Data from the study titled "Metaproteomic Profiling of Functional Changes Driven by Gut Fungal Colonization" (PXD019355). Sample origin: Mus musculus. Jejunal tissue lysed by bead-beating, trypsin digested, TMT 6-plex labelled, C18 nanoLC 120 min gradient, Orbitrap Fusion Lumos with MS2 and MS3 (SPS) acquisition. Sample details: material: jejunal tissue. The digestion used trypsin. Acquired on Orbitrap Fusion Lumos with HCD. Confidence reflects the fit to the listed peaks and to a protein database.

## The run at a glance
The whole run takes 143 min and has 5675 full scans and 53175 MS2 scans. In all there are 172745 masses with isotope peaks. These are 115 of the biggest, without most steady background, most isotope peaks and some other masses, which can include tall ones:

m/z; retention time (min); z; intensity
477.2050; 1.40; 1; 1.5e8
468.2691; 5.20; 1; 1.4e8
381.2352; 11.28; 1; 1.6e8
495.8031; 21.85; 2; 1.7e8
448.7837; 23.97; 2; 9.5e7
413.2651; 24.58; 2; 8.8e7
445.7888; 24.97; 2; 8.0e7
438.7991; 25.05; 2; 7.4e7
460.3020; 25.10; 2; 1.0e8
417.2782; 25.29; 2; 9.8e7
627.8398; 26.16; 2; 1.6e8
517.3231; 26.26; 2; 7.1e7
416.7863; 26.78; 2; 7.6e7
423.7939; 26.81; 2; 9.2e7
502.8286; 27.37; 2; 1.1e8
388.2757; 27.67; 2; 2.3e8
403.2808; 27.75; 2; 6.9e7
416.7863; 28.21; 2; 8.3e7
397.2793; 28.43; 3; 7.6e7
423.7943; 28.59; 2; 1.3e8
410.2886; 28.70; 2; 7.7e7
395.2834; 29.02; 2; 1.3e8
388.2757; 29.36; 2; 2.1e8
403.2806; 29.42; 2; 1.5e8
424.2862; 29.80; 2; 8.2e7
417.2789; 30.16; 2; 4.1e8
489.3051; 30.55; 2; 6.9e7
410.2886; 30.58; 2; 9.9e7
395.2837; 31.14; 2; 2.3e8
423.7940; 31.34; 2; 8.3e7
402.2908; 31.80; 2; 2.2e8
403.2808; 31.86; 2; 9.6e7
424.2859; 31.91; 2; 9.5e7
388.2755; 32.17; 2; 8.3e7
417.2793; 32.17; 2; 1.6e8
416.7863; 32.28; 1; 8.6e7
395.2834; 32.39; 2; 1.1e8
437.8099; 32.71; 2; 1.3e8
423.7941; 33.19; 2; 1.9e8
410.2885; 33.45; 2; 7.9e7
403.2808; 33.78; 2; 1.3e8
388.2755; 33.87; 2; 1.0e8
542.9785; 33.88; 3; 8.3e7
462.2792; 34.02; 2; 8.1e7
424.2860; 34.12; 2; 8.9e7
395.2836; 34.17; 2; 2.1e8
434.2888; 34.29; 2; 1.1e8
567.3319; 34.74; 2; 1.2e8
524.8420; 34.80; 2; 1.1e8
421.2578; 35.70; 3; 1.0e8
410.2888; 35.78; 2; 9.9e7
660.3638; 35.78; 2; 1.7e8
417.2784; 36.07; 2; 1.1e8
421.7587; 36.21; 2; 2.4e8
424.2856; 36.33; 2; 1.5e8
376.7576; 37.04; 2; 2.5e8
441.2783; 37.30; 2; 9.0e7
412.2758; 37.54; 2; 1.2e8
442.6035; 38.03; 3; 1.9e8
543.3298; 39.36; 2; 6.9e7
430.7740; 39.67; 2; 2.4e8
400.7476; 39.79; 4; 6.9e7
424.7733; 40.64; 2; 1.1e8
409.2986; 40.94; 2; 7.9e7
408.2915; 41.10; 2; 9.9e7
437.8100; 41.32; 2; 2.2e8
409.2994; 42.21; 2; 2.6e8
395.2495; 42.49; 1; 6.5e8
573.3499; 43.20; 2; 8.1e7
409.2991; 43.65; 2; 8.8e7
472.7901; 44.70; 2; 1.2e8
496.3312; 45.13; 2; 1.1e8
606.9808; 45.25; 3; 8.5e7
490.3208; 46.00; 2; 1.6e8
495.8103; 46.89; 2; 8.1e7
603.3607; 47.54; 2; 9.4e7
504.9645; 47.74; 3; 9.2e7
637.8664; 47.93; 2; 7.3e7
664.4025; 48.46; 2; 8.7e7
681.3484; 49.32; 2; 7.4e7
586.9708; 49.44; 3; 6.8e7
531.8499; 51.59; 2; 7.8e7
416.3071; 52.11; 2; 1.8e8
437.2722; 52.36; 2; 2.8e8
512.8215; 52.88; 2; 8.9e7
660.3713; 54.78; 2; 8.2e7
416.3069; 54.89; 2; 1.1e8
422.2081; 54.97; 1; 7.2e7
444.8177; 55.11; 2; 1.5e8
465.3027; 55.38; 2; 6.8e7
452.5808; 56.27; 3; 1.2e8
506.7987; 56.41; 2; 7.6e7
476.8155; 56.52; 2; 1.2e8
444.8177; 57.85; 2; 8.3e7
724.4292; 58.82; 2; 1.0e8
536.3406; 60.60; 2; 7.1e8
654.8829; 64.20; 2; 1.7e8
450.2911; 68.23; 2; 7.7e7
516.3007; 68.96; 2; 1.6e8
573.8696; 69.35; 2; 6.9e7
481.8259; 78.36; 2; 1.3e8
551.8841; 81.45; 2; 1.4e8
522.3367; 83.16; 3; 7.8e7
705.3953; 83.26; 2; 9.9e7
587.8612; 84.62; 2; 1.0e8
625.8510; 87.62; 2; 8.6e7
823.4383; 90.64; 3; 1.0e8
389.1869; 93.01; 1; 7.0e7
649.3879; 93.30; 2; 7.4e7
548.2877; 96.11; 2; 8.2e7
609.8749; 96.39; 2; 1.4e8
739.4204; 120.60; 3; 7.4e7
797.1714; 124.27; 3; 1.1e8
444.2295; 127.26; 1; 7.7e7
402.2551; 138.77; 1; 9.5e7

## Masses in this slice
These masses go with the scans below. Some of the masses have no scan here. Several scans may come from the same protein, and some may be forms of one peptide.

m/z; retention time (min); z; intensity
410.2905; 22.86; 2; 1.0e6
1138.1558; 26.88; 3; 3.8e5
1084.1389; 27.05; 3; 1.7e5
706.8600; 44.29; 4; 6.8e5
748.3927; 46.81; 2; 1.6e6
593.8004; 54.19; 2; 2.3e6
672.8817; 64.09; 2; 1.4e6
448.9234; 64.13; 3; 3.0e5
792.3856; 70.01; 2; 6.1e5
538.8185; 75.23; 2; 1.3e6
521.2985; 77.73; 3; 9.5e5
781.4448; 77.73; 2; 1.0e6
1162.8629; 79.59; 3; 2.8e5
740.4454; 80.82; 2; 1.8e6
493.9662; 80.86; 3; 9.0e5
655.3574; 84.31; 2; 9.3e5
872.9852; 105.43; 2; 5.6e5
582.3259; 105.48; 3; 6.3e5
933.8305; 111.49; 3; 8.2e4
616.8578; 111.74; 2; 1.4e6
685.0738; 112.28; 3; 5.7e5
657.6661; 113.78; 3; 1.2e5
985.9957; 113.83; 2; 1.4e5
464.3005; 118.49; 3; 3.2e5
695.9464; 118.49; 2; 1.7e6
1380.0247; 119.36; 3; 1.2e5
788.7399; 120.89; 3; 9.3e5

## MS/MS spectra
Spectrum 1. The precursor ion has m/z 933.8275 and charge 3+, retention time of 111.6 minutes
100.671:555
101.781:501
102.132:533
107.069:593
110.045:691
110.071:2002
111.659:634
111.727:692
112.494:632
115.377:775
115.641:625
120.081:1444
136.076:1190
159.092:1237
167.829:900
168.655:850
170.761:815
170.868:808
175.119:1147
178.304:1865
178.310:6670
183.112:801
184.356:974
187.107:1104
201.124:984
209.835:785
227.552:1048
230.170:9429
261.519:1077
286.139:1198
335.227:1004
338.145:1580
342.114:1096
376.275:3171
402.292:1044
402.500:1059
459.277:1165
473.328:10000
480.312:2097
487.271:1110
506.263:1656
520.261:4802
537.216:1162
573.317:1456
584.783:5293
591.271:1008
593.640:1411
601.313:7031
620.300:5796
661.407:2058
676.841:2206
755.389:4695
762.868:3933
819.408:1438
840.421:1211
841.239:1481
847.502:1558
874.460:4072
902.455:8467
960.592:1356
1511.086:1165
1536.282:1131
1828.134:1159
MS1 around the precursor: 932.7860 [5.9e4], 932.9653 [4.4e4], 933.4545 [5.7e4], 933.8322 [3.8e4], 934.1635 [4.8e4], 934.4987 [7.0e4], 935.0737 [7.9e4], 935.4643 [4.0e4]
Explained peaks: 376.28: y1 +K[+229.1629]; 473.33: y2 +P; 661.41: y4 +ST; 847.50: y6 +SV; 960.59: y7 +L; 487.27: b3 +[+229.1629]-EGA; 601.31: b4 +N; 755.39: b6 +PG; 902.46: b7 +F; 520.26: b8++ +H; 584.78: b9++ +E; 620.30: b10++ +A; 676.84: b11++ +I; 762.87: b13++ +GD; 819.41: b14++ +I; 459.28: a3; 573.32: a4; 874.46: a7; 183.11: LS-H2O internal; 187.11: SV internal; 201.12: LS internal; 286.14: IGD internal; 338.15: HEA internal; 110.07: imm H; 120.08: imm F; 230.17: whole tag
Proposed sequence: [+229.1629]-EGANPGFHEAIGDIMALSVSTPK[+229.1629] - very high, 99%

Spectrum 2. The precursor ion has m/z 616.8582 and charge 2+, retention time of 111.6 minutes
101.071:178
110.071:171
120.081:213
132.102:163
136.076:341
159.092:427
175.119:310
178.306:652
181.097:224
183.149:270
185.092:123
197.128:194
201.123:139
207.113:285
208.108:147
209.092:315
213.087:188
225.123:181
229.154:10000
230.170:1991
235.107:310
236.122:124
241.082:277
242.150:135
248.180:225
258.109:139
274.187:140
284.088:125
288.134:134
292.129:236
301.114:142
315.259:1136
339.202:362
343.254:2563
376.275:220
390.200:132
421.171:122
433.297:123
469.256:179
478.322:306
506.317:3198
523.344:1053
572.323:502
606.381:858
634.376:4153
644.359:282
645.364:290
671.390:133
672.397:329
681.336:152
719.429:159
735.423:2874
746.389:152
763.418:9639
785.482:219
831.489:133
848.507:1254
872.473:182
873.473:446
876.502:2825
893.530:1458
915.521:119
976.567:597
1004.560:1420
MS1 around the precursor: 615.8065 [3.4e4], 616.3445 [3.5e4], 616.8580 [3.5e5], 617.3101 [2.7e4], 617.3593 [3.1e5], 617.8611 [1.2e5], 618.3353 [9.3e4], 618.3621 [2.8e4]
Explained peaks: 132.10: y1 +L; 229.15: y2 +P; 343.25: b1 +[+229.1629]-L; 506.32: b2 +Y; 634.38: b3 +Q; 763.42: b4 +E; 876.50: b5 +L; 1004.56: b6 +Q; 339.20: y3-H2O; 746.39: b4-NH3; 315.26: a1; 478.32: a2; 606.38: a3; 735.42: a4; 848.51: a5; 976.57: a6; 242.15: LQ internal; 258.11: QE internal; 292.13: YQ internal; 421.17: YQE internal; 101.07: imm Q; 136.08: imm Y; 230.17: whole tag
Proposed sequence: [+229.1629]-LYQELQPL - very high, 99%

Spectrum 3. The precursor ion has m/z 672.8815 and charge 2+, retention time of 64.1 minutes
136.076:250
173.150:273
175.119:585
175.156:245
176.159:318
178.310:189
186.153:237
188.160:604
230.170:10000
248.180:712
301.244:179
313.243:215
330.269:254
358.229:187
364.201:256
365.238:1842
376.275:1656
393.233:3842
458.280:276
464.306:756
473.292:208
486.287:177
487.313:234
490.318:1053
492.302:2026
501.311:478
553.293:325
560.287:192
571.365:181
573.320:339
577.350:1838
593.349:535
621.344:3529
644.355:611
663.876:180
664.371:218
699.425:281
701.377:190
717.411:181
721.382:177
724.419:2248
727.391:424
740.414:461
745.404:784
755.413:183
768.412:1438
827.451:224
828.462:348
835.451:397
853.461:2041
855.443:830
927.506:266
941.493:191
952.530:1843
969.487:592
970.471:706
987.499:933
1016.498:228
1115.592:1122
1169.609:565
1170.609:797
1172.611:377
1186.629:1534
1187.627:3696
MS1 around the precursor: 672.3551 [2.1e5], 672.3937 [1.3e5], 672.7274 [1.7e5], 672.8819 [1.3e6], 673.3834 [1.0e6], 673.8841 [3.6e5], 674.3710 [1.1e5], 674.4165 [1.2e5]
Explained peaks: 376.28: y1 +K[+229.1629]; 490.32: y2 +N; 577.35: y3 +S; 724.42: y4 +F; 853.46: y5 +E; 952.53: y6 +V; 393.23: b1 +[+229.1629]-Y; 492.30: b2 +V; 621.34: b3 +E; 768.41: b4 +F; 855.44: b5 +S; 969.49: b6 +N; 473.29: y2-NH3; 835.45: y5-H2O; 365.24: a1; 464.31: a2; 593.35: a3; 740.41: a4; 827.45: a5; 941.49: a6; 663.88: precursor-H2O++; 664.37: precursor-NH3++; 136.08: imm Y; 230.17: whole tag
Proposed sequence: [+229.1629]-YVEFSNK[+229.1629] - very high, 99%
Looks chimeric with: [+229.1629]-VELQELNDR [z=2] - 175.12: y1; 458.28: b2; 571.37: b3; 699.43: b4; 828.46: b5; 1016.50: y8

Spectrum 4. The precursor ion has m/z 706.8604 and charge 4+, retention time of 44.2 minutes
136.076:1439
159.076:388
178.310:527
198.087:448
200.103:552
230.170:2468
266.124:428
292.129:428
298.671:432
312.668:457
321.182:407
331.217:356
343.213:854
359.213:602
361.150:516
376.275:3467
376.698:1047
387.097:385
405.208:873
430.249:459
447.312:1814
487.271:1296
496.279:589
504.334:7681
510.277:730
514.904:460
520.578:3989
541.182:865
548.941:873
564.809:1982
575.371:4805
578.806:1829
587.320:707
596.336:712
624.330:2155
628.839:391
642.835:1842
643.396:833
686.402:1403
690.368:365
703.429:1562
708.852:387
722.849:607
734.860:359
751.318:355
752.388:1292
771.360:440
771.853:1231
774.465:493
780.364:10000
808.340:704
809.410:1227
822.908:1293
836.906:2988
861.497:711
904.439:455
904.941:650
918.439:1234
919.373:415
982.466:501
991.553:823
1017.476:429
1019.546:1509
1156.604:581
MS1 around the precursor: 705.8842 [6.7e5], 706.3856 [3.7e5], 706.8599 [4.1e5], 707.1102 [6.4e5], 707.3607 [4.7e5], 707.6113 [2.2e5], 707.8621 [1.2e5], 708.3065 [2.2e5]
Explained peaks: 376.28: y1 +K[+229.1629]; 447.31: y2 +A; 504.33: y3 +G; 575.37: y4 +A; 703.43: y5 +Q; 774.47: y6 +A; 861.50: y7 +S; 359.21: b1 +[+229.1629]-E; 430.25: b2 +A; 487.27: b3 +G; 624.33: b4 +H; 312.67: b4++; 752.39: b5 +Q; 376.70: b5++; 809.41: b6 +G; 405.21: b6++; 1019.55: b8 +PL; 510.28: b8++; 1156.60: b9 +H; 578.81: b9++; 642.84: b10++ +Q; 722.85: b11++ +C[+57.0215]; 780.36: b12++ +D; 520.58: b12+++; 836.91: b13++ +I; 918.44: b14++ +Y; 982.47: b15++ +Q; 686.40: y5-NH3; 771.36: b12-H2O++; 771.85: b12-NH3++; 1017.48: b16-NH3++; 331.22: a1; 596.34: a4; 991.55: a8; 159.08: SA internal; 200.10: AQ internal; 266.12: HQ internal; 292.13: YQ internal; 541.18: HQC[+57.0215]D internal; 751.32: PLHQC[+57.0215]D internal; 136.08: imm Y; 230.17: whole tag
Proposed sequence: [+229.1629]-EAGHQGPLHQC[+57.0215]DIYQSAQAGAK[+229.1629] - very high, 99%

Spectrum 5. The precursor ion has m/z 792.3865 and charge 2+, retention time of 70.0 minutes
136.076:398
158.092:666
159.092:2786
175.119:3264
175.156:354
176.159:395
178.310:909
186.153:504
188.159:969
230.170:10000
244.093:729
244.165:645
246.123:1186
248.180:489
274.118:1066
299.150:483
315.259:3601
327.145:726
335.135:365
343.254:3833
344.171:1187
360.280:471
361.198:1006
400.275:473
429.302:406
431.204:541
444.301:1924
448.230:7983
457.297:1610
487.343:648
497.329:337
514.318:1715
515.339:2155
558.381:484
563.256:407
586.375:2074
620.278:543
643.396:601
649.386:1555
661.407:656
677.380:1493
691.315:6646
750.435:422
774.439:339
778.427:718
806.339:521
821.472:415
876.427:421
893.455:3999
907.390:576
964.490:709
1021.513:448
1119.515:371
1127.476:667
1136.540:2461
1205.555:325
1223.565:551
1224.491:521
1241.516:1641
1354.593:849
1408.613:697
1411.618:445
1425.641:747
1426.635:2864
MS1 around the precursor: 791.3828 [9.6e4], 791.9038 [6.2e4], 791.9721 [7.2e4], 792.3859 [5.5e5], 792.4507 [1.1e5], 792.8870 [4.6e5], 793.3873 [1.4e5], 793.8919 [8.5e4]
Explained peaks: 175.12: y1 +R; 361.20: y2 +W; 448.23: y3 +S; 563.26: y4 +D; 620.28: y5 +G; 691.32: y6 +A; 806.34: y7 +D; 907.39: y8 +T; 1127.48: y10 +GY; 1241.52: y11 +N; 343.25: b1 +[+229.1629]-L; 457.30: b2 +N; 514.32: b3 +G; 677.38: b4 +Y; 778.43: b5 +T; 893.46: b6 +D; 964.49: b7 +A; 1021.51: b8 +G; 1136.54: b9 +D; 1223.57: b10 +S; 158.09: y1-NH3; 344.17: y2-NH3; 431.20: y3-NH3; 1224.49: y11-NH3; 876.43: b6-NH3; 1119.52: b9-NH3; 1205.56: b10-H2O; 315.26: a1; 429.30: a2; 649.39: a4; 750.44: a5; 244.09: DAG internal; 246.12: SW-CO internal; 274.12: SW internal; 335.14: NGY internal; 136.08: imm Y; 159.09: imm W; 230.17: whole tag
Proposed sequence: [+229.1629]-LNGYTDAGDSWR - very high, 99%

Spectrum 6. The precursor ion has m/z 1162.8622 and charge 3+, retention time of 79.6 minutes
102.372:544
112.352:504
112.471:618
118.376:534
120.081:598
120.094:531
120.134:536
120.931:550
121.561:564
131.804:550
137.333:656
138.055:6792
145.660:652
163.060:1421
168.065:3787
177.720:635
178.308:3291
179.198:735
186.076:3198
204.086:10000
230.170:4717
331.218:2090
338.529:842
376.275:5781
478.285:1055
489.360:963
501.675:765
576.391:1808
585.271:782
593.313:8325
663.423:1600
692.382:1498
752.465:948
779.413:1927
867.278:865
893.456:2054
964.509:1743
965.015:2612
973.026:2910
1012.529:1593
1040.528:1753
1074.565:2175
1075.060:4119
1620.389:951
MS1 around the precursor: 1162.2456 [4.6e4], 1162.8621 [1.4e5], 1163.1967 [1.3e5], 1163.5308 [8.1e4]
Explained peaks: 376.28: y1 +K[+229.1629]; 489.36: y2 +I; 576.39: y3 +S; 663.42: y4 +S; 331.22: b1 +[+229.1629]-T; 478.29: b2 +F; 593.31: b3 +D; 692.38: b4 +V; 779.41: b5 +S; 893.46: b6 +N; 1040.53: b7 +F; 1012.53: a7; 138.06: HexNAc fragment oxonium; 168.07: HexNAc-2H2O oxonium; 186.08: HexNAc-H2O oxonium; 204.09: HexNAc oxonium; 973.03: Y0++; 1074.57: Y1++; 120.08: imm F; 230.17: whole tag; 1075.06: Y1++ 13C
Proposed sequence: [+229.1629]-TFDVSNFQN[+1540.5285]SSIK[+229.1629] isolated at M+1 - high, 90%

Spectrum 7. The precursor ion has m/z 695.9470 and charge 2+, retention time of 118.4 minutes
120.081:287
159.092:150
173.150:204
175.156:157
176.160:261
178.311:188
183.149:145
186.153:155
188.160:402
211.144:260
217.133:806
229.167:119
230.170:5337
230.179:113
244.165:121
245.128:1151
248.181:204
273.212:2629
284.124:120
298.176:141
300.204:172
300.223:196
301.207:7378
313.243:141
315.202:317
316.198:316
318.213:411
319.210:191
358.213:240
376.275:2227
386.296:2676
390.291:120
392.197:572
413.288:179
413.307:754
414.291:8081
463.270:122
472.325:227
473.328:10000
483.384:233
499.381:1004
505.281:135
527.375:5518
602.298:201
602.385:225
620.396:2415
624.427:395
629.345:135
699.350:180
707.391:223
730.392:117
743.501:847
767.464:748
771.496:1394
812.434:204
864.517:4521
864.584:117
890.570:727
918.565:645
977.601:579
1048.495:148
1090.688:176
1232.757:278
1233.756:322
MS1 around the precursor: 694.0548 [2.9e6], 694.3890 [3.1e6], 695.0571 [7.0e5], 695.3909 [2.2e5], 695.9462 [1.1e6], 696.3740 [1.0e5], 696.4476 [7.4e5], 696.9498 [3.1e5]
Explained peaks: 376.28: y1 +K[+229.1629]; 473.33: y2 +P; 620.40: y3 +F; 767.46: y4 +F; 864.52: y5 +P; 977.60: y6 +L; 1090.69: y7 +I; 301.21: b1 +[+229.1629]-A; 414.29: b2 +I; 527.38: b3 +L; 624.43: b4 +P; 771.50: b5 +F; 918.57: b6 +F; 602.39: y3-H2O; 273.21: a1; 386.30: a2; 499.38: a3; 743.50: a5; 890.57: a6; 183.15: LP-CO internal; 211.14: LP internal; 217.13: PF-CO internal; 245.13: PF internal; 358.21: LPF internal; 392.20: PFF internal; 505.28: LPFF internal; 120.08: imm F; 230.17: whole tag
Proposed sequence: [+229.1629]-AILPFFPK[+229.1629] - very high, 99%

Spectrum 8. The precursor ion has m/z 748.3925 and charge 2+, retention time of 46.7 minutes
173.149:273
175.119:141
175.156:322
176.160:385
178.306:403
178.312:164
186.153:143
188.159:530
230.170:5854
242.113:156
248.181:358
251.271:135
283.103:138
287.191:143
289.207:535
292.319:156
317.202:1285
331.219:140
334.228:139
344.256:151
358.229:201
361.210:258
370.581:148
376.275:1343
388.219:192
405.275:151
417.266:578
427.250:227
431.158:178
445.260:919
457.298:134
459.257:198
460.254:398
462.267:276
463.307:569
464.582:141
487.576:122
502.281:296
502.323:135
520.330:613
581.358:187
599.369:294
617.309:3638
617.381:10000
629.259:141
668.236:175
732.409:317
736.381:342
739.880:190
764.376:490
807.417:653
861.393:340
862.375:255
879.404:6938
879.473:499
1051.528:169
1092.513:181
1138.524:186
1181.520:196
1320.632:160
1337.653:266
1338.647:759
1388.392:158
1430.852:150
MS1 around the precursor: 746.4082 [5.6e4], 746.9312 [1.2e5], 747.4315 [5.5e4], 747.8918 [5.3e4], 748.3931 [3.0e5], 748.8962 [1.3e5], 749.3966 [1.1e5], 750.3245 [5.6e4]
Explained peaks: 376.28: y1 +K[+229.1629]; 463.31: y2 +S; 520.33: y3 +G; 617.38: y4 +P; 732.41: y5 +D; 879.47: y6 +F; 1051.53: y8 +GD; 317.20: b1 +[+229.1629]-S; 445.26: b2 +Q; 502.28: b3 +G; 617.31: b4 +D; 764.38: b5 +F; 879.40: b6 +D; 502.32: y3-H2O; 599.37: y4-H2O; 427.25: b2-H2O; 861.39: b6-H2O; 862.38: b6-NH3; 289.21: a1; 417.27: a2; 736.38: a5; 739.88: precursor-NH3++; 242.11: PGS internal; 230.17: whole tag
Proposed sequence: [+229.1629]-SQGDFDPGSK[+229.1629] - very high, 99%

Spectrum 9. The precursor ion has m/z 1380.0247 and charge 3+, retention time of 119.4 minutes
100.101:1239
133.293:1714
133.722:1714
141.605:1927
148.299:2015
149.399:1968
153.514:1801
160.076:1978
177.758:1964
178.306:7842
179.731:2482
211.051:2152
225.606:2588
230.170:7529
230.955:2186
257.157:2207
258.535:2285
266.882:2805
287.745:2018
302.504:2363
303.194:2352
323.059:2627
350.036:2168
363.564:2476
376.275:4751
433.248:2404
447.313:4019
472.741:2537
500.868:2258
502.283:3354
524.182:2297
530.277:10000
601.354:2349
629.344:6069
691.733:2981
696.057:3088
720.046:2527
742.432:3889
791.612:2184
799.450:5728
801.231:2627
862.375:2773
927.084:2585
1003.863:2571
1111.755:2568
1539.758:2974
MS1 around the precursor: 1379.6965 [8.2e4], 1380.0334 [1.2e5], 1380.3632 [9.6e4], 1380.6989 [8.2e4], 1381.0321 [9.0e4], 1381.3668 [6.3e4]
Explained peaks: 376.28: y1 +K[+229.1629]; 447.31: y2 +A; 530.28: b3 +[+229.1629]-NGE; 629.34: b4 +V; 742.43: b5 +L; 799.45: b6 +G; 502.28: a3; 601.35: a4; 230.17: whole tag
Proposed sequence: [+229.1629]-NGEVLGWPENQWRPPLPDNYPEGIDLETDEAK[+229.1629] isolated at M+1 - low, 60% / anything else - low, 40%

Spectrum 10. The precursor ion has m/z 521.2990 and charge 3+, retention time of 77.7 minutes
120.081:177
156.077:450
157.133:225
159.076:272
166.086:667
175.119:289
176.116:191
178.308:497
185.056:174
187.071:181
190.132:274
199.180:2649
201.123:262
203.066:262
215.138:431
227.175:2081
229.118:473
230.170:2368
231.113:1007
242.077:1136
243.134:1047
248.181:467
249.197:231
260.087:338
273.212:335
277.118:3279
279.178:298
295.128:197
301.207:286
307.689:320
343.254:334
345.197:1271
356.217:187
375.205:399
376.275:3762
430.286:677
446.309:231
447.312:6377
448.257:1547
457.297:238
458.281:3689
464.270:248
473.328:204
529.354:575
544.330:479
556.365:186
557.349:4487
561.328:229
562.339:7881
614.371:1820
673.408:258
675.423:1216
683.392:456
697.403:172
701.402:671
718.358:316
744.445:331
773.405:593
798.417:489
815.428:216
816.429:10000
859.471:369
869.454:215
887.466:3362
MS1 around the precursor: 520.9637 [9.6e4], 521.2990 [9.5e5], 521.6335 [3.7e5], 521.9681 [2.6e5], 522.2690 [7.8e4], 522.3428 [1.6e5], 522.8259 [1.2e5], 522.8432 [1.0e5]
Explained peaks: 376.28: y1 +K[+229.1629]; 447.31: y2 +A; 562.34: y3 +D; 675.42: y4 +L; 345.20: b1 +[+229.1629]-D; 458.28: b2 +L; 557.35: b3 +V; 614.37: b4 +G; 701.40: b5 +S; 816.43: b6 +D; 887.47: b7 +A; 544.33: y3-H2O; 683.39: b5-H2O; 798.42: b6-H2O; 869.45: b7-H2O; 430.29: a2; 529.35: a3; 673.41: a5; 859.47: a7; 159.08: DA-CO internal; 185.06: SD-H2O internal; 187.07: DA internal; 201.12: LD-CO internal; 203.07: SD internal; 229.12: LD internal; 242.08: GSD-H2O internal; 260.09: GSD internal; 230.17: whole tag
Proposed sequence: [+229.1629]-DLVGSDALDAK[+229.1629] - very high, 99%

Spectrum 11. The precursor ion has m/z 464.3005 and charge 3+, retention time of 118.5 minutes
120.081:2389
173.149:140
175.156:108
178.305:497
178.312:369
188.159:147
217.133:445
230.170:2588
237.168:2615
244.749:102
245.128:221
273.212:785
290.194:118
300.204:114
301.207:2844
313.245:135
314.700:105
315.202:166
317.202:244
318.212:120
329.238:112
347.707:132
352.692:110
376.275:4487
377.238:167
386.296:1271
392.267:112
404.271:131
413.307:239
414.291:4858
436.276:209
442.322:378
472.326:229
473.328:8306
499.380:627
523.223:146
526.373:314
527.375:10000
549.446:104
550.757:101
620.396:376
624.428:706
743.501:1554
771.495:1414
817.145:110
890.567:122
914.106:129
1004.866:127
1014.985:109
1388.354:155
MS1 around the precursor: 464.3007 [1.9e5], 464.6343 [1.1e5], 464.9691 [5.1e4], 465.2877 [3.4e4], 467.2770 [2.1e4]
The same neutral mass as scan 7, at another charge and at about the same time. The peaks in common include scan 7's b1, b2, b3, b4, b5, y1, y2 and y3.
Explained peaks: 376.28: y1 +K[+229.1629]; 473.33: y2 +P; 237.17: y2++; 620.40: y3 +F; 301.21: b1 +[+229.1629]-A; 414.29: b2 +I; 527.38: b3 +L; 624.43: b4 +P; 771.50: b5 +F; 273.21: a1; 386.30: a2; 499.38: a3; 743.50: a5; 217.13: PF-CO internal; 245.13: PF internal; 120.08: imm F; 230.17: whole tag
Proposed sequence: [+229.1629]-AILPFFPK[+229.1629] - very high, 99%

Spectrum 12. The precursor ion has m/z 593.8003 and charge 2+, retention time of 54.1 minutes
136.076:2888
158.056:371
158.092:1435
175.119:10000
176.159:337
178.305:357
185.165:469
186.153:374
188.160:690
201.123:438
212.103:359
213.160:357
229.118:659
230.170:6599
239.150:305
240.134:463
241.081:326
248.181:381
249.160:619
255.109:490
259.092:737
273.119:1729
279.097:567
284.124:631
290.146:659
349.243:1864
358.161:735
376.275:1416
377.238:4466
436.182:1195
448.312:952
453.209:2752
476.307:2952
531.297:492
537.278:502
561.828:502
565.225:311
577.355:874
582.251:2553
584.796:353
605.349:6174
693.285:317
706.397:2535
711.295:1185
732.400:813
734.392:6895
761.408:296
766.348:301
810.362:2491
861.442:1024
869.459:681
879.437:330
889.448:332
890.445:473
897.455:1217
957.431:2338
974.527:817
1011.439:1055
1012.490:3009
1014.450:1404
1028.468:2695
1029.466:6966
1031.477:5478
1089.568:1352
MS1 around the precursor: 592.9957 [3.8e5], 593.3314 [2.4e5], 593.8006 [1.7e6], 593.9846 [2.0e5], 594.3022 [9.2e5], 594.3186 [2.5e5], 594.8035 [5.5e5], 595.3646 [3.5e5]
Explained peaks: 175.12: y1 +R; 290.15: y2 +D; 453.21: y3 +Y; 582.25: y4 +E; 711.30: y5 +E; 810.36: y6 +V; 377.24: b1 +[+229.1629]-F; 476.31: b2 +V; 605.35: b3 +E; 734.39: b4 +E; 897.46: b5 +Y; 1012.49: b6 +D; 158.09: y1-NH3; 273.12: y2-NH3; 436.18: y3-NH3; 565.23: y4-NH3; 693.29: y5-H2O; 879.44: b5-H2O; 349.24: a1; 448.31: a2; 577.36: a3; 706.40: a4; 869.46: a5; 584.80: precursor-H2O++; 201.12: VE-CO internal; 229.12: VE internal; 241.08: EE-H2O internal; 259.09: EE internal; 279.10: YD internal; 358.16: VEE internal; 136.08: imm Y; 230.17: whole tag
Proposed sequence: [+229.1629]-FVEEYDR - very high, 99%

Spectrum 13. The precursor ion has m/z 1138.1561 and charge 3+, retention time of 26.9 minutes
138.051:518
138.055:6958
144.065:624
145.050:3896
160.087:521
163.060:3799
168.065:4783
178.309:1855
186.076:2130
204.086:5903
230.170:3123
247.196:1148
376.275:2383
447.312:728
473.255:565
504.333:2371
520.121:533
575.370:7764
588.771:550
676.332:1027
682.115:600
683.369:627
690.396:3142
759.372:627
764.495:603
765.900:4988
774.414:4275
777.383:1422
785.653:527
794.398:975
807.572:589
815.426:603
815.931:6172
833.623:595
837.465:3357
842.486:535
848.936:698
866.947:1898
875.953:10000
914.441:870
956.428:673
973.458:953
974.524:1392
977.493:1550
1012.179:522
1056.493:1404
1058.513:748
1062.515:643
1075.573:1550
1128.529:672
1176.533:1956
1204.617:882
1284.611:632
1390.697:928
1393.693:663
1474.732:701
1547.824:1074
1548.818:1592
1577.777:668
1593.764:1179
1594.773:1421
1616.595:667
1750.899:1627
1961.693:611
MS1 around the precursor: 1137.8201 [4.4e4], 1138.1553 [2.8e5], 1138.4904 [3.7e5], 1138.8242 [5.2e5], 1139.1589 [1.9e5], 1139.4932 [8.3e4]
Explained peaks: 376.28: y1 +K[+229.1629]; 447.31: y2 +A; 504.33: y3 +G; 575.37: y4 +A; 690.40: y5 +D; 837.47: y6 +F; 974.52: y7 +H; 1075.57: y8 +T; 1204.62: y9 +E; 473.26: b2 +[+229.1629]-NE; 973.46: b6; 956.43: b6-NH3; 138.06: HexNAc fragment oxonium; 144.07: HexNAc fragment oxonium; 168.07: HexNAc-2H2O oxonium; 186.08: HexNAc-H2O oxonium; 204.09: HexNAc oxonium; 774.41: Y0++; 875.95: Y1++; 977.49: Y2++; 1058.51: Y3++; 1547.82: Y0; 1750.90: Y1; 230.17: whole tag; 1548.82: Y0 13C
Proposed sequence: [+229.1629]-N[+1864.6342]ETHFDAGAK[+229.1629] - high, 90%

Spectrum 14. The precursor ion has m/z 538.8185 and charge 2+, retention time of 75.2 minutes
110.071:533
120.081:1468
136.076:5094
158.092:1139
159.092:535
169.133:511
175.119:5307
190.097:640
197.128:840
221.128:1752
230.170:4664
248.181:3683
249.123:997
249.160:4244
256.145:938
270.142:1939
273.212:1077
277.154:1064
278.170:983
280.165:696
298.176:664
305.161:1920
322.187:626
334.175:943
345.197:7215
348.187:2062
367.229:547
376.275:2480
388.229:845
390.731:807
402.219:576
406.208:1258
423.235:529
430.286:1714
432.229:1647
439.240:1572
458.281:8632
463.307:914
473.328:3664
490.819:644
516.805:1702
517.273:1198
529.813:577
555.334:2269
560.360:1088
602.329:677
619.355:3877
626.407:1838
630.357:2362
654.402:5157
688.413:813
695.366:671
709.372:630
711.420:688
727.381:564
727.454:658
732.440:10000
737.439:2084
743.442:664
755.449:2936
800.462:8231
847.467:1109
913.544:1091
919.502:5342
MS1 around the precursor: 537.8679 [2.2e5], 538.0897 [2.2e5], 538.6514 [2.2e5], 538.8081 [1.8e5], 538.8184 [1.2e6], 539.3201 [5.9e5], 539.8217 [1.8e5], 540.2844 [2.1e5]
Explained peaks: 175.12: y1 +R; 322.19: y2 +F; 423.24: y3 +T; 619.36: y5 +PV; 732.44: y6 +L; 345.20: b1 +[+229.1629]-D; 458.28: b2 +L; 555.33: b3 +P; 654.40: b4 +V; 755.45: b5 +T; 158.09: y1-NH3; 305.16: y2-NH3; 406.21: y3-NH3; 602.33: y5-NH3; 737.44: b5-H2O; 430.29: a2; 626.41: a4; 727.45: a5; 529.81: precursor-H2O++; 169.13: PV-CO internal; 197.13: PV internal; 221.13: TF-CO internal; 249.12: TF internal; 280.17: PVT-H2O internal; 298.18: PVT internal; 120.08: imm F; 230.17: whole tag
Proposed sequence: [+229.1629]-DLPVTFR - very high, 99%

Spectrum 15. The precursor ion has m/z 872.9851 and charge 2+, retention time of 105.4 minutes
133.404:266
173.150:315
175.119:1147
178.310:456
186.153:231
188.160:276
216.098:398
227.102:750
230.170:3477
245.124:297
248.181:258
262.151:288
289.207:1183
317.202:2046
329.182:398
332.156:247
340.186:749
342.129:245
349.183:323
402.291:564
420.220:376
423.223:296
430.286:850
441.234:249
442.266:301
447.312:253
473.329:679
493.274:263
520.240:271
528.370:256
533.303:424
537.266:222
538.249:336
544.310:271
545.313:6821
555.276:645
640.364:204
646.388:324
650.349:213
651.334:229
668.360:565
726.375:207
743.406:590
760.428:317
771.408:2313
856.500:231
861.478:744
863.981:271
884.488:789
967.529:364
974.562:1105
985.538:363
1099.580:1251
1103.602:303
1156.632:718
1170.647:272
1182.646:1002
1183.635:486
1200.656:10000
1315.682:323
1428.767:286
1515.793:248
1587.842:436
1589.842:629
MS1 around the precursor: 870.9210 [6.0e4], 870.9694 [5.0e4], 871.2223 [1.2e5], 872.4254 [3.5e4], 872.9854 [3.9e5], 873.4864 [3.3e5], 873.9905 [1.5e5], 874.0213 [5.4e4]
Explained peaks: 175.12: y1 +R; 262.15: y2 +S; 349.18: y3 +S; 420.22: y4 +A; 533.30: y5 +L; 646.39: y6 +I; 760.43: y7 +N; 861.48: y8 +T; 974.56: y9 +L; 1103.60: y10 +E; 1200.66: y11 +P; 1315.68: y12 +D; 1428.77: y13 +L; 317.20: b1 +[+229.1629]-S; 430.29: b2 +L; 545.31: b3 +D; 771.41: b5 +PE; 884.49: b6 +L; 985.54: b7 +T; 1099.58: b8 +N; 245.12: y2-NH3; 332.16: y3-NH3; 743.41: y7-NH3; 1182.65: y11-H2O; 1183.64: y11-NH3; 967.53: b7-H2O; 289.21: a1; 402.29: a2; 856.50: a6; 863.98: precursor-H2O++; 216.10: TN internal; 227.10: PE internal; 329.18: LTN internal; 340.19: PEL internal; 342.13: DPE internal; 441.23: PELT internal; 442.27: LTNI internal; 555.28: PELTN internal; 668.36: PELTNI internal; 230.17: whole tag
Proposed sequence: [+229.1629]-SLDPELTNILASSR - very high, 99%

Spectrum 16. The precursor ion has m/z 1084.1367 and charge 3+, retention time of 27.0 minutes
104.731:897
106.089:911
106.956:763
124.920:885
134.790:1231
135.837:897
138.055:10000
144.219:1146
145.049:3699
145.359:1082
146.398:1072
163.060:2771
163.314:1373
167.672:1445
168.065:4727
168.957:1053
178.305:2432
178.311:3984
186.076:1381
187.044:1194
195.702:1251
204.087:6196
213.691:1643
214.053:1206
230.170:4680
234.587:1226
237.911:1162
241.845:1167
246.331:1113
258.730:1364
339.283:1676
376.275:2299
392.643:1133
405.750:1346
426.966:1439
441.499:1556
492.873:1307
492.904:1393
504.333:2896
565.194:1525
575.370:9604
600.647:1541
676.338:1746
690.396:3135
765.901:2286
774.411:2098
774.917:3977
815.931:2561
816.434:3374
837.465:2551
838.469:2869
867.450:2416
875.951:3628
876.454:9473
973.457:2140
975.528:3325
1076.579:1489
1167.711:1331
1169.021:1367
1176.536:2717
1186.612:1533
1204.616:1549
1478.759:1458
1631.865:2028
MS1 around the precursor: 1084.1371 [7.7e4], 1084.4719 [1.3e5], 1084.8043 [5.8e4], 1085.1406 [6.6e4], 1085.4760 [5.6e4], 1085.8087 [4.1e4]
Explained peaks: 376.28: y1 +K[+229.1629]; 504.33: y3 +GA; 575.37: y4 +A; 690.40: y5 +D; 837.47: y6 +F; 1204.62: y9 +ETH; 973.46: b6; 1186.61: y9-H2O; 138.06: HexNAc fragment oxonium; 168.07: HexNAc-2H2O oxonium; 186.08: HexNAc-H2O oxonium; 204.09: HexNAc oxonium; 774.41: Y0++; 875.95: Y1++; 230.17: whole tag
Proposed sequence: [+229.1629]-N[+1702.5813]ETHFDAGAK[+229.1629] - high, 90%

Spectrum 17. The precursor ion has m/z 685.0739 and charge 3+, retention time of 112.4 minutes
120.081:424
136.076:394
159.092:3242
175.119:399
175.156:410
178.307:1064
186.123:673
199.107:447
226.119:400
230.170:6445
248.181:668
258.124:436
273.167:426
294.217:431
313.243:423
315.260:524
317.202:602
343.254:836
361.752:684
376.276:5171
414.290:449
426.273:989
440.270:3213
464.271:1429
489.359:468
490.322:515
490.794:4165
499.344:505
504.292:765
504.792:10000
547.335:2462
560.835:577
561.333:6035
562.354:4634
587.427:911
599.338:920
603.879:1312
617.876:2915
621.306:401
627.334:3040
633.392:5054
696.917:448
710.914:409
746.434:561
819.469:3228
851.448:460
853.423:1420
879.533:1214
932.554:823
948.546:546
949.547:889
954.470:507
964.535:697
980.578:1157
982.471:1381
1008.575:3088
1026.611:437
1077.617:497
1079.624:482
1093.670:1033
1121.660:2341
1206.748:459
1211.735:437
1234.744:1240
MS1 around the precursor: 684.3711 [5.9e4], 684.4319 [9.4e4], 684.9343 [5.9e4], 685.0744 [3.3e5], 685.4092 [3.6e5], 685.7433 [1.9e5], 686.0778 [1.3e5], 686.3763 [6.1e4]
Explained peaks: 376.28: y1 +K[+229.1629]; 562.35: y2 +W; 633.39: y3 +A; 317.20: y3++; 819.47: y4 +W; 932.55: y5 +L; 587.43: b1 +[+229.1629]-K[+229.1629]; 294.22: b1++; 879.53: b3 +YE; 440.27: b3++; 1008.58: b4 +E; 504.79: b4++; 1121.66: b5 +L; 561.33: b5++; 1234.74: b6 +L; 617.88: b6++; 710.91: b7++ +W; 746.43: b8++ +A; 273.17: y2-NH3++; 980.58: a4; 1093.67: a5; 1206.75: a6; 258.12: WA internal; 136.08: imm Y; 159.09: imm W; 230.17: whole tag
Proposed sequence: [+229.1629]-K[+229.1629]YEELLWAWK[+229.1629] - very high, 99%

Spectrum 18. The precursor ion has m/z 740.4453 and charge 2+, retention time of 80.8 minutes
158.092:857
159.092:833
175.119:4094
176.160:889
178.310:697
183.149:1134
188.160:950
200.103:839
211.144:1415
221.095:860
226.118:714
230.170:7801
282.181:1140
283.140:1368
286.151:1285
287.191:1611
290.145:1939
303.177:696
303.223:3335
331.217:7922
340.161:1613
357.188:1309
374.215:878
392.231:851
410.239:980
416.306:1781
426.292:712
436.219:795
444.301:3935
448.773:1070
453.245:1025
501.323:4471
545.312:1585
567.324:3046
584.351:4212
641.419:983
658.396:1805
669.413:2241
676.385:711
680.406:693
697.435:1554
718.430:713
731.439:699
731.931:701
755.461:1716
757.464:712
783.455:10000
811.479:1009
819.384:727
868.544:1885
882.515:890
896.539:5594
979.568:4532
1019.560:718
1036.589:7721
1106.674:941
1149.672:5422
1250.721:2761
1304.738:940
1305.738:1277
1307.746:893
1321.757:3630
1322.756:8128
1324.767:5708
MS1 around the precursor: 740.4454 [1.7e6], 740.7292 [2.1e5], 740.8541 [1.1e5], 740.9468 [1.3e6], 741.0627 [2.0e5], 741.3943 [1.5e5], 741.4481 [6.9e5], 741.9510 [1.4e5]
Explained peaks: 175.12: y1 +R; 303.18: y2 +Q; 374.22: y3 +A; 584.35: y5 +PL; 697.44: y6 +L; 811.48: y7 +N; 882.52: y8 +A; 979.57: y9 +P; 1036.59: y10 +G; 1149.67: y11 +L; 331.22: b1 +[+229.1629]-T; 444.30: b2 +L; 501.32: b3 +G; 669.41: b5 +PA; 783.46: b6 +N; 896.54: b7 +L; 1106.67: b9 +PL; 158.09: y1-NH3; 286.15: y2-NH3; 357.19: y3-NH3; 567.32: y5-NH3; 680.41: y6-NH3; 1019.56: y10-NH3; 426.29: b2-H2O; 303.22: a1; 416.31: a2; 641.42: a5; 755.46: a6; 868.54: a7; 731.44: precursor-H2O++; 731.93: precursor-NH3++; 183.15: LP-CO internal; 200.10: AQ internal; 211.14: LP internal; 226.12: GPA internal; 282.18: PLA internal; 283.14: PAN internal; 340.16: GPAN internal; 410.24: PLAQ internal; 230.17: whole tag
Proposed sequence: [+229.1629]-TLGPANLPLAQR - very high, 99%

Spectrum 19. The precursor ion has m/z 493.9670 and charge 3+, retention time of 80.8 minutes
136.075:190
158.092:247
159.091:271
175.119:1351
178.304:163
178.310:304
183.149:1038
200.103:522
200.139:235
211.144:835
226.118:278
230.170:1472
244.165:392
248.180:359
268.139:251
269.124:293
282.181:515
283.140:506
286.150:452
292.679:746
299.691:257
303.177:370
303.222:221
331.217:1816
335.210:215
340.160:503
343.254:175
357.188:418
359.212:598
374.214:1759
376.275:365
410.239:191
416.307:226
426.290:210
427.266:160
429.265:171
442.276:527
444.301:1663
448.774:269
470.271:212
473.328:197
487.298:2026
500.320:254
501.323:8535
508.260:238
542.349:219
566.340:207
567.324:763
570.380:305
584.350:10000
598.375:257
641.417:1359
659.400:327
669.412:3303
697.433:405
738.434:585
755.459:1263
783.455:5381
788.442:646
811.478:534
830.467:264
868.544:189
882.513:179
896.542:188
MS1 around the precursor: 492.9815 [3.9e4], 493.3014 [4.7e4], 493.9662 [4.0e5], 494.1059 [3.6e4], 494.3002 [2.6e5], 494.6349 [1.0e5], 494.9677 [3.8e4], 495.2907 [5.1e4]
The same neutral mass as scan 18, in a different charge state and at about the same time. Shared peaks include scan 18's b7, y1, y2, y3, y5, y6, y7 and y8.
Explained peaks: 175.12: y1 +R; 303.18: y2 +Q; 374.21: y3 +A; 487.30: y4 +L; 584.35: y5 +P; 292.68: y5++; 697.43: y6 +L; 811.48: y7 +N; 882.51: y8 +A; 331.22: b1 +[+229.1629]-T; 444.30: b2 +L; 501.32: b3 +G; 598.38: b4 +P; 669.41: b5 +A; 783.46: b6 +N; 896.54: b7 +L; 158.09: y1-NH3; 286.15: y2-NH3; 357.19: y3-NH3; 470.27: y4-NH3; 567.32: y5-NH3; 426.29: b2-H2O; 303.22: a1; 416.31: a2; 473.33: a3; 570.38: a4; 641.42: a5; 755.46: a6; 868.54: a7; 183.15: LP-CO internal; 200.10: AQ internal; 211.14: LP internal; 226.12: GPA internal; 282.18: PLA internal; 283.14: PAN internal; 340.16: GPAN internal; 410.24: PLAQ internal; 230.17: whole tag
Proposed sequence: [+229.1629]-TLGPANLPLAQR - very high, 99%

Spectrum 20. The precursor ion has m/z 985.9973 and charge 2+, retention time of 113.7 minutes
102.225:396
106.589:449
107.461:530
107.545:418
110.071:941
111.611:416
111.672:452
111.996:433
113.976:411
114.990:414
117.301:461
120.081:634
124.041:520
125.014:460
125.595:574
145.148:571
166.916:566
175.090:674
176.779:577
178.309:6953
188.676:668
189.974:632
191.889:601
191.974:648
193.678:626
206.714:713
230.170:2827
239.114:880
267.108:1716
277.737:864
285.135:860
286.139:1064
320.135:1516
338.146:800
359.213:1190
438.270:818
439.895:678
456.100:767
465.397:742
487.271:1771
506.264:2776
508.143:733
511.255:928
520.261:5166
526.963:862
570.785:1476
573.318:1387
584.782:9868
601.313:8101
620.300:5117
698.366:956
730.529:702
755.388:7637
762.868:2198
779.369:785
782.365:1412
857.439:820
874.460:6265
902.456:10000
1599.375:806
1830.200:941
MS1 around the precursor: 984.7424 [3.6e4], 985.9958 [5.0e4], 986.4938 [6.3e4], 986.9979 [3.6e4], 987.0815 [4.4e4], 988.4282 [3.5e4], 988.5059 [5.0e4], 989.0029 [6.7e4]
Against scan 1, the neutral mass is about 828.48 Da lighter. Shared peaks include that scan's b3, b4, b6, b7, b8++, b9++, b10++ and b13++.
Explained peaks: 359.21: b1 +[+229.1629]-E; 487.27: b3 +GA; 601.31: b4 +N; 698.37: b5 +P; 755.39: b6 +G; 902.46: b7 +F; 520.26: b8++ +H; 584.78: b9++ +E; 620.30: b10++ +A; 762.87: b13++ +IGD; 511.26: b8-H2O++; 573.32: a4; 874.46: a7; 239.11: HE-CO internal; 267.11: HE internal; 285.14: FH internal; 286.14: IGD internal; 320.14: HEA-H2O internal; 338.15: HEA internal; 110.07: imm H; 120.08: imm F; 230.17: whole tag
Proposed sequence: [+229.1629]-EGANPGFHEAIGDIMAL - very high, 99%

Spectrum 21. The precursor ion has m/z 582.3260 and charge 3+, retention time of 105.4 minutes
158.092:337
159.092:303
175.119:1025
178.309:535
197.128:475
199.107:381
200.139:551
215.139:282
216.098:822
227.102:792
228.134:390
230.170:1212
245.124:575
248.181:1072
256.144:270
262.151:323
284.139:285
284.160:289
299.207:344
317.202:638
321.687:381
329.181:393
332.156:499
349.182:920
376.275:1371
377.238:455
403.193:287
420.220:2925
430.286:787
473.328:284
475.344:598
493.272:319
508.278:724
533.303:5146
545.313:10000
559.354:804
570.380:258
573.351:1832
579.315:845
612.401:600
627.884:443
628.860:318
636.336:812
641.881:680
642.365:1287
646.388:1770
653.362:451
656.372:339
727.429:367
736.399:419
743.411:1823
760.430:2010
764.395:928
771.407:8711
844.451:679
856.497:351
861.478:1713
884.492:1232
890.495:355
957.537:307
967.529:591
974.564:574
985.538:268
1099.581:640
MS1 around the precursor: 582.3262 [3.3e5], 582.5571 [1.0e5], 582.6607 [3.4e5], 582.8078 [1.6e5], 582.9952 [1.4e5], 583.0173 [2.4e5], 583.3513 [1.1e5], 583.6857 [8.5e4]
Same neutral mass as scan 15, at another charge and at about the same time. The peaks in common include that scan's y2, y3, y4, y5, y6, y7, y8 and y9.
Explained peaks: 175.12: y1 +R; 262.15: y2 +S; 349.18: y3 +S; 420.22: y4 +A; 533.30: y5 +L; 646.39: y6 +I; 760.43: y7 +N; 861.48: y8 +T; 974.56: y9 +L; 317.20: b1 +[+229.1629]-S; 430.29: b2 +L; 545.31: b3 +D; 642.37: b4 +P; 771.41: b5 +E; 884.49: b6 +L; 985.54: b7 +T; 1099.58: b8 +N; 158.09: y1-NH3; 245.12: y2-NH3; 332.16: y3-NH3; 403.19: y4-NH3; 743.41: y7-NH3; 844.45: y8-NH3; 957.54: y9-NH3; 967.53: b7-H2O; 856.50: a6; 197.13: LT-H2O internal; 199.11: PE-CO internal; 200.14: NI-CO internal; 215.14: LT internal; 216.10: TN internal; 227.10: PE internal; 228.13: NI internal; 329.18: LTN internal; 230.17: whole tag
Proposed sequence: [+229.1629]-SLDPELTNILASSR - very high, 99%

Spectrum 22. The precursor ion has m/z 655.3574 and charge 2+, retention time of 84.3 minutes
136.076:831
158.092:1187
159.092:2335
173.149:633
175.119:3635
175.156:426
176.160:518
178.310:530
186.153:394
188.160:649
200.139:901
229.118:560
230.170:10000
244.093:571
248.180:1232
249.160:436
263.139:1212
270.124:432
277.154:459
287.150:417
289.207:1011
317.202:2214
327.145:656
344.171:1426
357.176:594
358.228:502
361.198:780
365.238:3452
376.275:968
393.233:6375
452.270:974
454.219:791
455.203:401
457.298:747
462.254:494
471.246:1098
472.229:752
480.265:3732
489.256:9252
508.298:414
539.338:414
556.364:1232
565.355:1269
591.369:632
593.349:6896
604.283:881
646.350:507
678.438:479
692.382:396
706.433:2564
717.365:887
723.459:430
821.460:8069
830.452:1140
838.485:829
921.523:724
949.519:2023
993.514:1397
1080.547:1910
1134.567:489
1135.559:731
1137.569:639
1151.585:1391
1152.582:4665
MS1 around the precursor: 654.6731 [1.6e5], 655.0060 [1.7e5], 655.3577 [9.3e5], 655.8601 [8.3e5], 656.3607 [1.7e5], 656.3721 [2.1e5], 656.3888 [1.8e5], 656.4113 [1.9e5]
Explained peaks: 175.12: y1 +R; 361.20: y2 +W; 489.26: y3 +Q; 604.28: y4 +D; 717.37: y5 +I; 830.45: y6 +L; 993.51: y7 +Y; 317.20: b1 +[+229.1629]-S; 480.27: b2 +Y; 593.35: b3 +L; 706.43: b4 +I; 821.46: b5 +D; 949.52: b6 +Q; 158.09: y1-NH3; 344.17: y2-NH3; 471.25: y3-H2O; 472.23: y3-NH3; 462.25: b2-H2O; 289.21: a1; 452.27: a2; 565.36: a3; 678.44: a4; 921.52: a6; 646.35: precursor-H2O++; 229.12: ID internal; 244.09: DQ internal; 249.16: YL-CO internal; 277.15: YL internal; 357.18: IDQ internal; 136.08: imm Y; 159.09: imm W; 230.17: whole tag
Proposed sequence: [+229.1629]-SYLIDQWR - very high, 99%

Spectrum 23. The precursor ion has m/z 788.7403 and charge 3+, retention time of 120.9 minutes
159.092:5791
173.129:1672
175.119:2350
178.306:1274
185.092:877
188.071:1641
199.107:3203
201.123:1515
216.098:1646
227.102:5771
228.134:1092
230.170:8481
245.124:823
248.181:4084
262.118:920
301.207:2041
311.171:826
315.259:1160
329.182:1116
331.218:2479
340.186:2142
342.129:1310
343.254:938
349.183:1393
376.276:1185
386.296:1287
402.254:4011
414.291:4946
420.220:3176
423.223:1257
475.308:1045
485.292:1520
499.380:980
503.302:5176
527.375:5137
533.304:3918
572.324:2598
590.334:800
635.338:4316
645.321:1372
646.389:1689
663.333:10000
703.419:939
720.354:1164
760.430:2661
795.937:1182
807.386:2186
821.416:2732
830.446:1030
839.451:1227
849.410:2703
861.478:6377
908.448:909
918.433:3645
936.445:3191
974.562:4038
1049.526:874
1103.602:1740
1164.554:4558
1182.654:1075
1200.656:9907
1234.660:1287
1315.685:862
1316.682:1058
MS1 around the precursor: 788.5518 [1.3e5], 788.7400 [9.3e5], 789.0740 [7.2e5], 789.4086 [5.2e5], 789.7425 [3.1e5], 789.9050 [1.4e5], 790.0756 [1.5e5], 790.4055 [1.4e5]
Against scan 21, the neutral mass is about 619.24 Da heavier. Shared peaks include that scan's y1, y3, y4, y5, y6, y7, y8 and y9. Moved by the same mass: scan 21's b1 to 936.45 (b6 here), b2 to 1049.53 (b7 here), b3 to 1164.55 (b8 here).
Explained peaks: 175.12: y1 +R; 349.18: y3 +SS; 420.22: y4 +A; 533.30: y5 +L; 646.39: y6 +I; 760.43: y7 +N; 861.48: y8 +T; 974.56: y9 +L; 1103.60: y10 +E; 1200.66: y11 +P; 1315.69: y12 +D; 331.22: b1 +[+229.1629]-T; 402.25: b2 +A; 503.30: b3 +T; 663.33: b4 +C[+57.0215]; 849.41: b5 +W; 936.45: b6 +S; 1049.53: b7 +L; 1164.55: b8 +D; 245.12: y2-NH3; 1182.65: y11-H2O; 485.29: b3-H2O; 645.32: b4-H2O; 918.43: b6-H2O; 475.31: a3; 635.34: a4; 821.42: a5; 908.45: a6; 173.13: SL-CO internal; 199.11: PE-CO internal; 201.12: SL internal; 216.10: TN internal; 227.10: PE internal; 228.13: NI internal; 311.17: LTN-H2O internal; 329.18: LTN internal; 340.19: PEL internal; 342.13: DPE internal; 159.09: imm W; 230.17: whole tag; 1316.68: y12 13C
Proposed sequence: [+229.1629]-TATC[+57.0215]WSLDPELTNILASSR - very high, 99%

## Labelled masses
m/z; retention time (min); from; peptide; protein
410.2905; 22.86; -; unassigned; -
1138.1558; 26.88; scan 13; [+229.1629]-N[+1864.6342]ETHFDAGAK[+229.1629]; Ace
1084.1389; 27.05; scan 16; [+229.1629]-N[+1702.5813]ETHFDAGAK[+229.1629]; Ace
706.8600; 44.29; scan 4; [+229.1629]-EAGHQGPLHQC[+57.0215]DIYQSAQAGAK[+229.1629]; Ace
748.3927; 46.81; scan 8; [+229.1629]-SQGDFDPGSK[+229.1629]; Ace
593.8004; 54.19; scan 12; [+229.1629]-FVEEYDR; Ace
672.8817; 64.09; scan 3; [+229.1629]-YVEFSNK[+229.1629]; Ace
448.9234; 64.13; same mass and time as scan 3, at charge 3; [+229.1629]-YVEFSNK[+229.1629]; Ace
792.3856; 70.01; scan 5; [+229.1629]-LNGYTDAGDSWR; Ace
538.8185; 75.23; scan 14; [+229.1629]-DLPVTFR; Ace
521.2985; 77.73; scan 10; [+229.1629]-DLVGSDALDAK[+229.1629]; Ace
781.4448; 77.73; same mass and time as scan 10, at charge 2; [+229.1629]-DLVGSDALDAK[+229.1629]; Ace
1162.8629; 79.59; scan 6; [+229.1629]-TFDVSNFQN[+1540.5285]SSIK[+229.1629] isolated at M+1; Ace
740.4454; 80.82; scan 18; [+229.1629]-TLGPANLPLAQR; Ace
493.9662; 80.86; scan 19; [+229.1629]-TLGPANLPLAQR; Ace
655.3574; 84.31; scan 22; [+229.1629]-SYLIDQWR; Ace
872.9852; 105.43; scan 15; [+229.1629]-SLDPELTNILASSR; Ace
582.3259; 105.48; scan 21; [+229.1629]-SLDPELTNILASSR; Ace
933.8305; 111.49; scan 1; [+229.1629]-EGANPGFHEAIGDIMALSVSTPK[+229.1629]; Ace
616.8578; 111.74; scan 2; [+229.1629]-LYQELQPL; Ace
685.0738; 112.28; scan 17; [+229.1629]-K[+229.1629]YEELLWAWK[+229.1629]; Ace
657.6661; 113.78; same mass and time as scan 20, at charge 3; [+229.1629]-EGANPGFHEAIGDIMAL; Ace
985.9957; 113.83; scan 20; [+229.1629]-EGANPGFHEAIGDIMAL; Ace
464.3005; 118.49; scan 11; [+229.1629]-AILPFFPK[+229.1629]; Ace
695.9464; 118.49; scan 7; [+229.1629]-AILPFFPK[+229.1629]; Ace
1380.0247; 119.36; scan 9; [+229.1629]-NGEVLGWPENQWRPPLPDNYPEGIDLETDEAK[+229.1629] isolated at M+1 (uncertain); Ace, if the peptide is right
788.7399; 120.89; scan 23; [+229.1629]-TATC[+57.0215]WSLDPELTNILASSR; Ace

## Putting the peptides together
- Scans 1, 2, 3, 4, 5, 6, 7, 8, 10, 11, 12, 13, 14, 15, 16, 17, 18, 19, 20, 21, 22 and 23: 18 peptides of Angiotensin-converting enzyme (Ace, P09470). These scans cover residues 131-142, 167-185, 514-523, 552-573, 592-602, 657-663, 711-723, 784-793, 802-816, 820-831, 846-853, 1006-1035, 1071-1078 and 1112-1121 of its 1312 residues. Scan 9 may belong here too.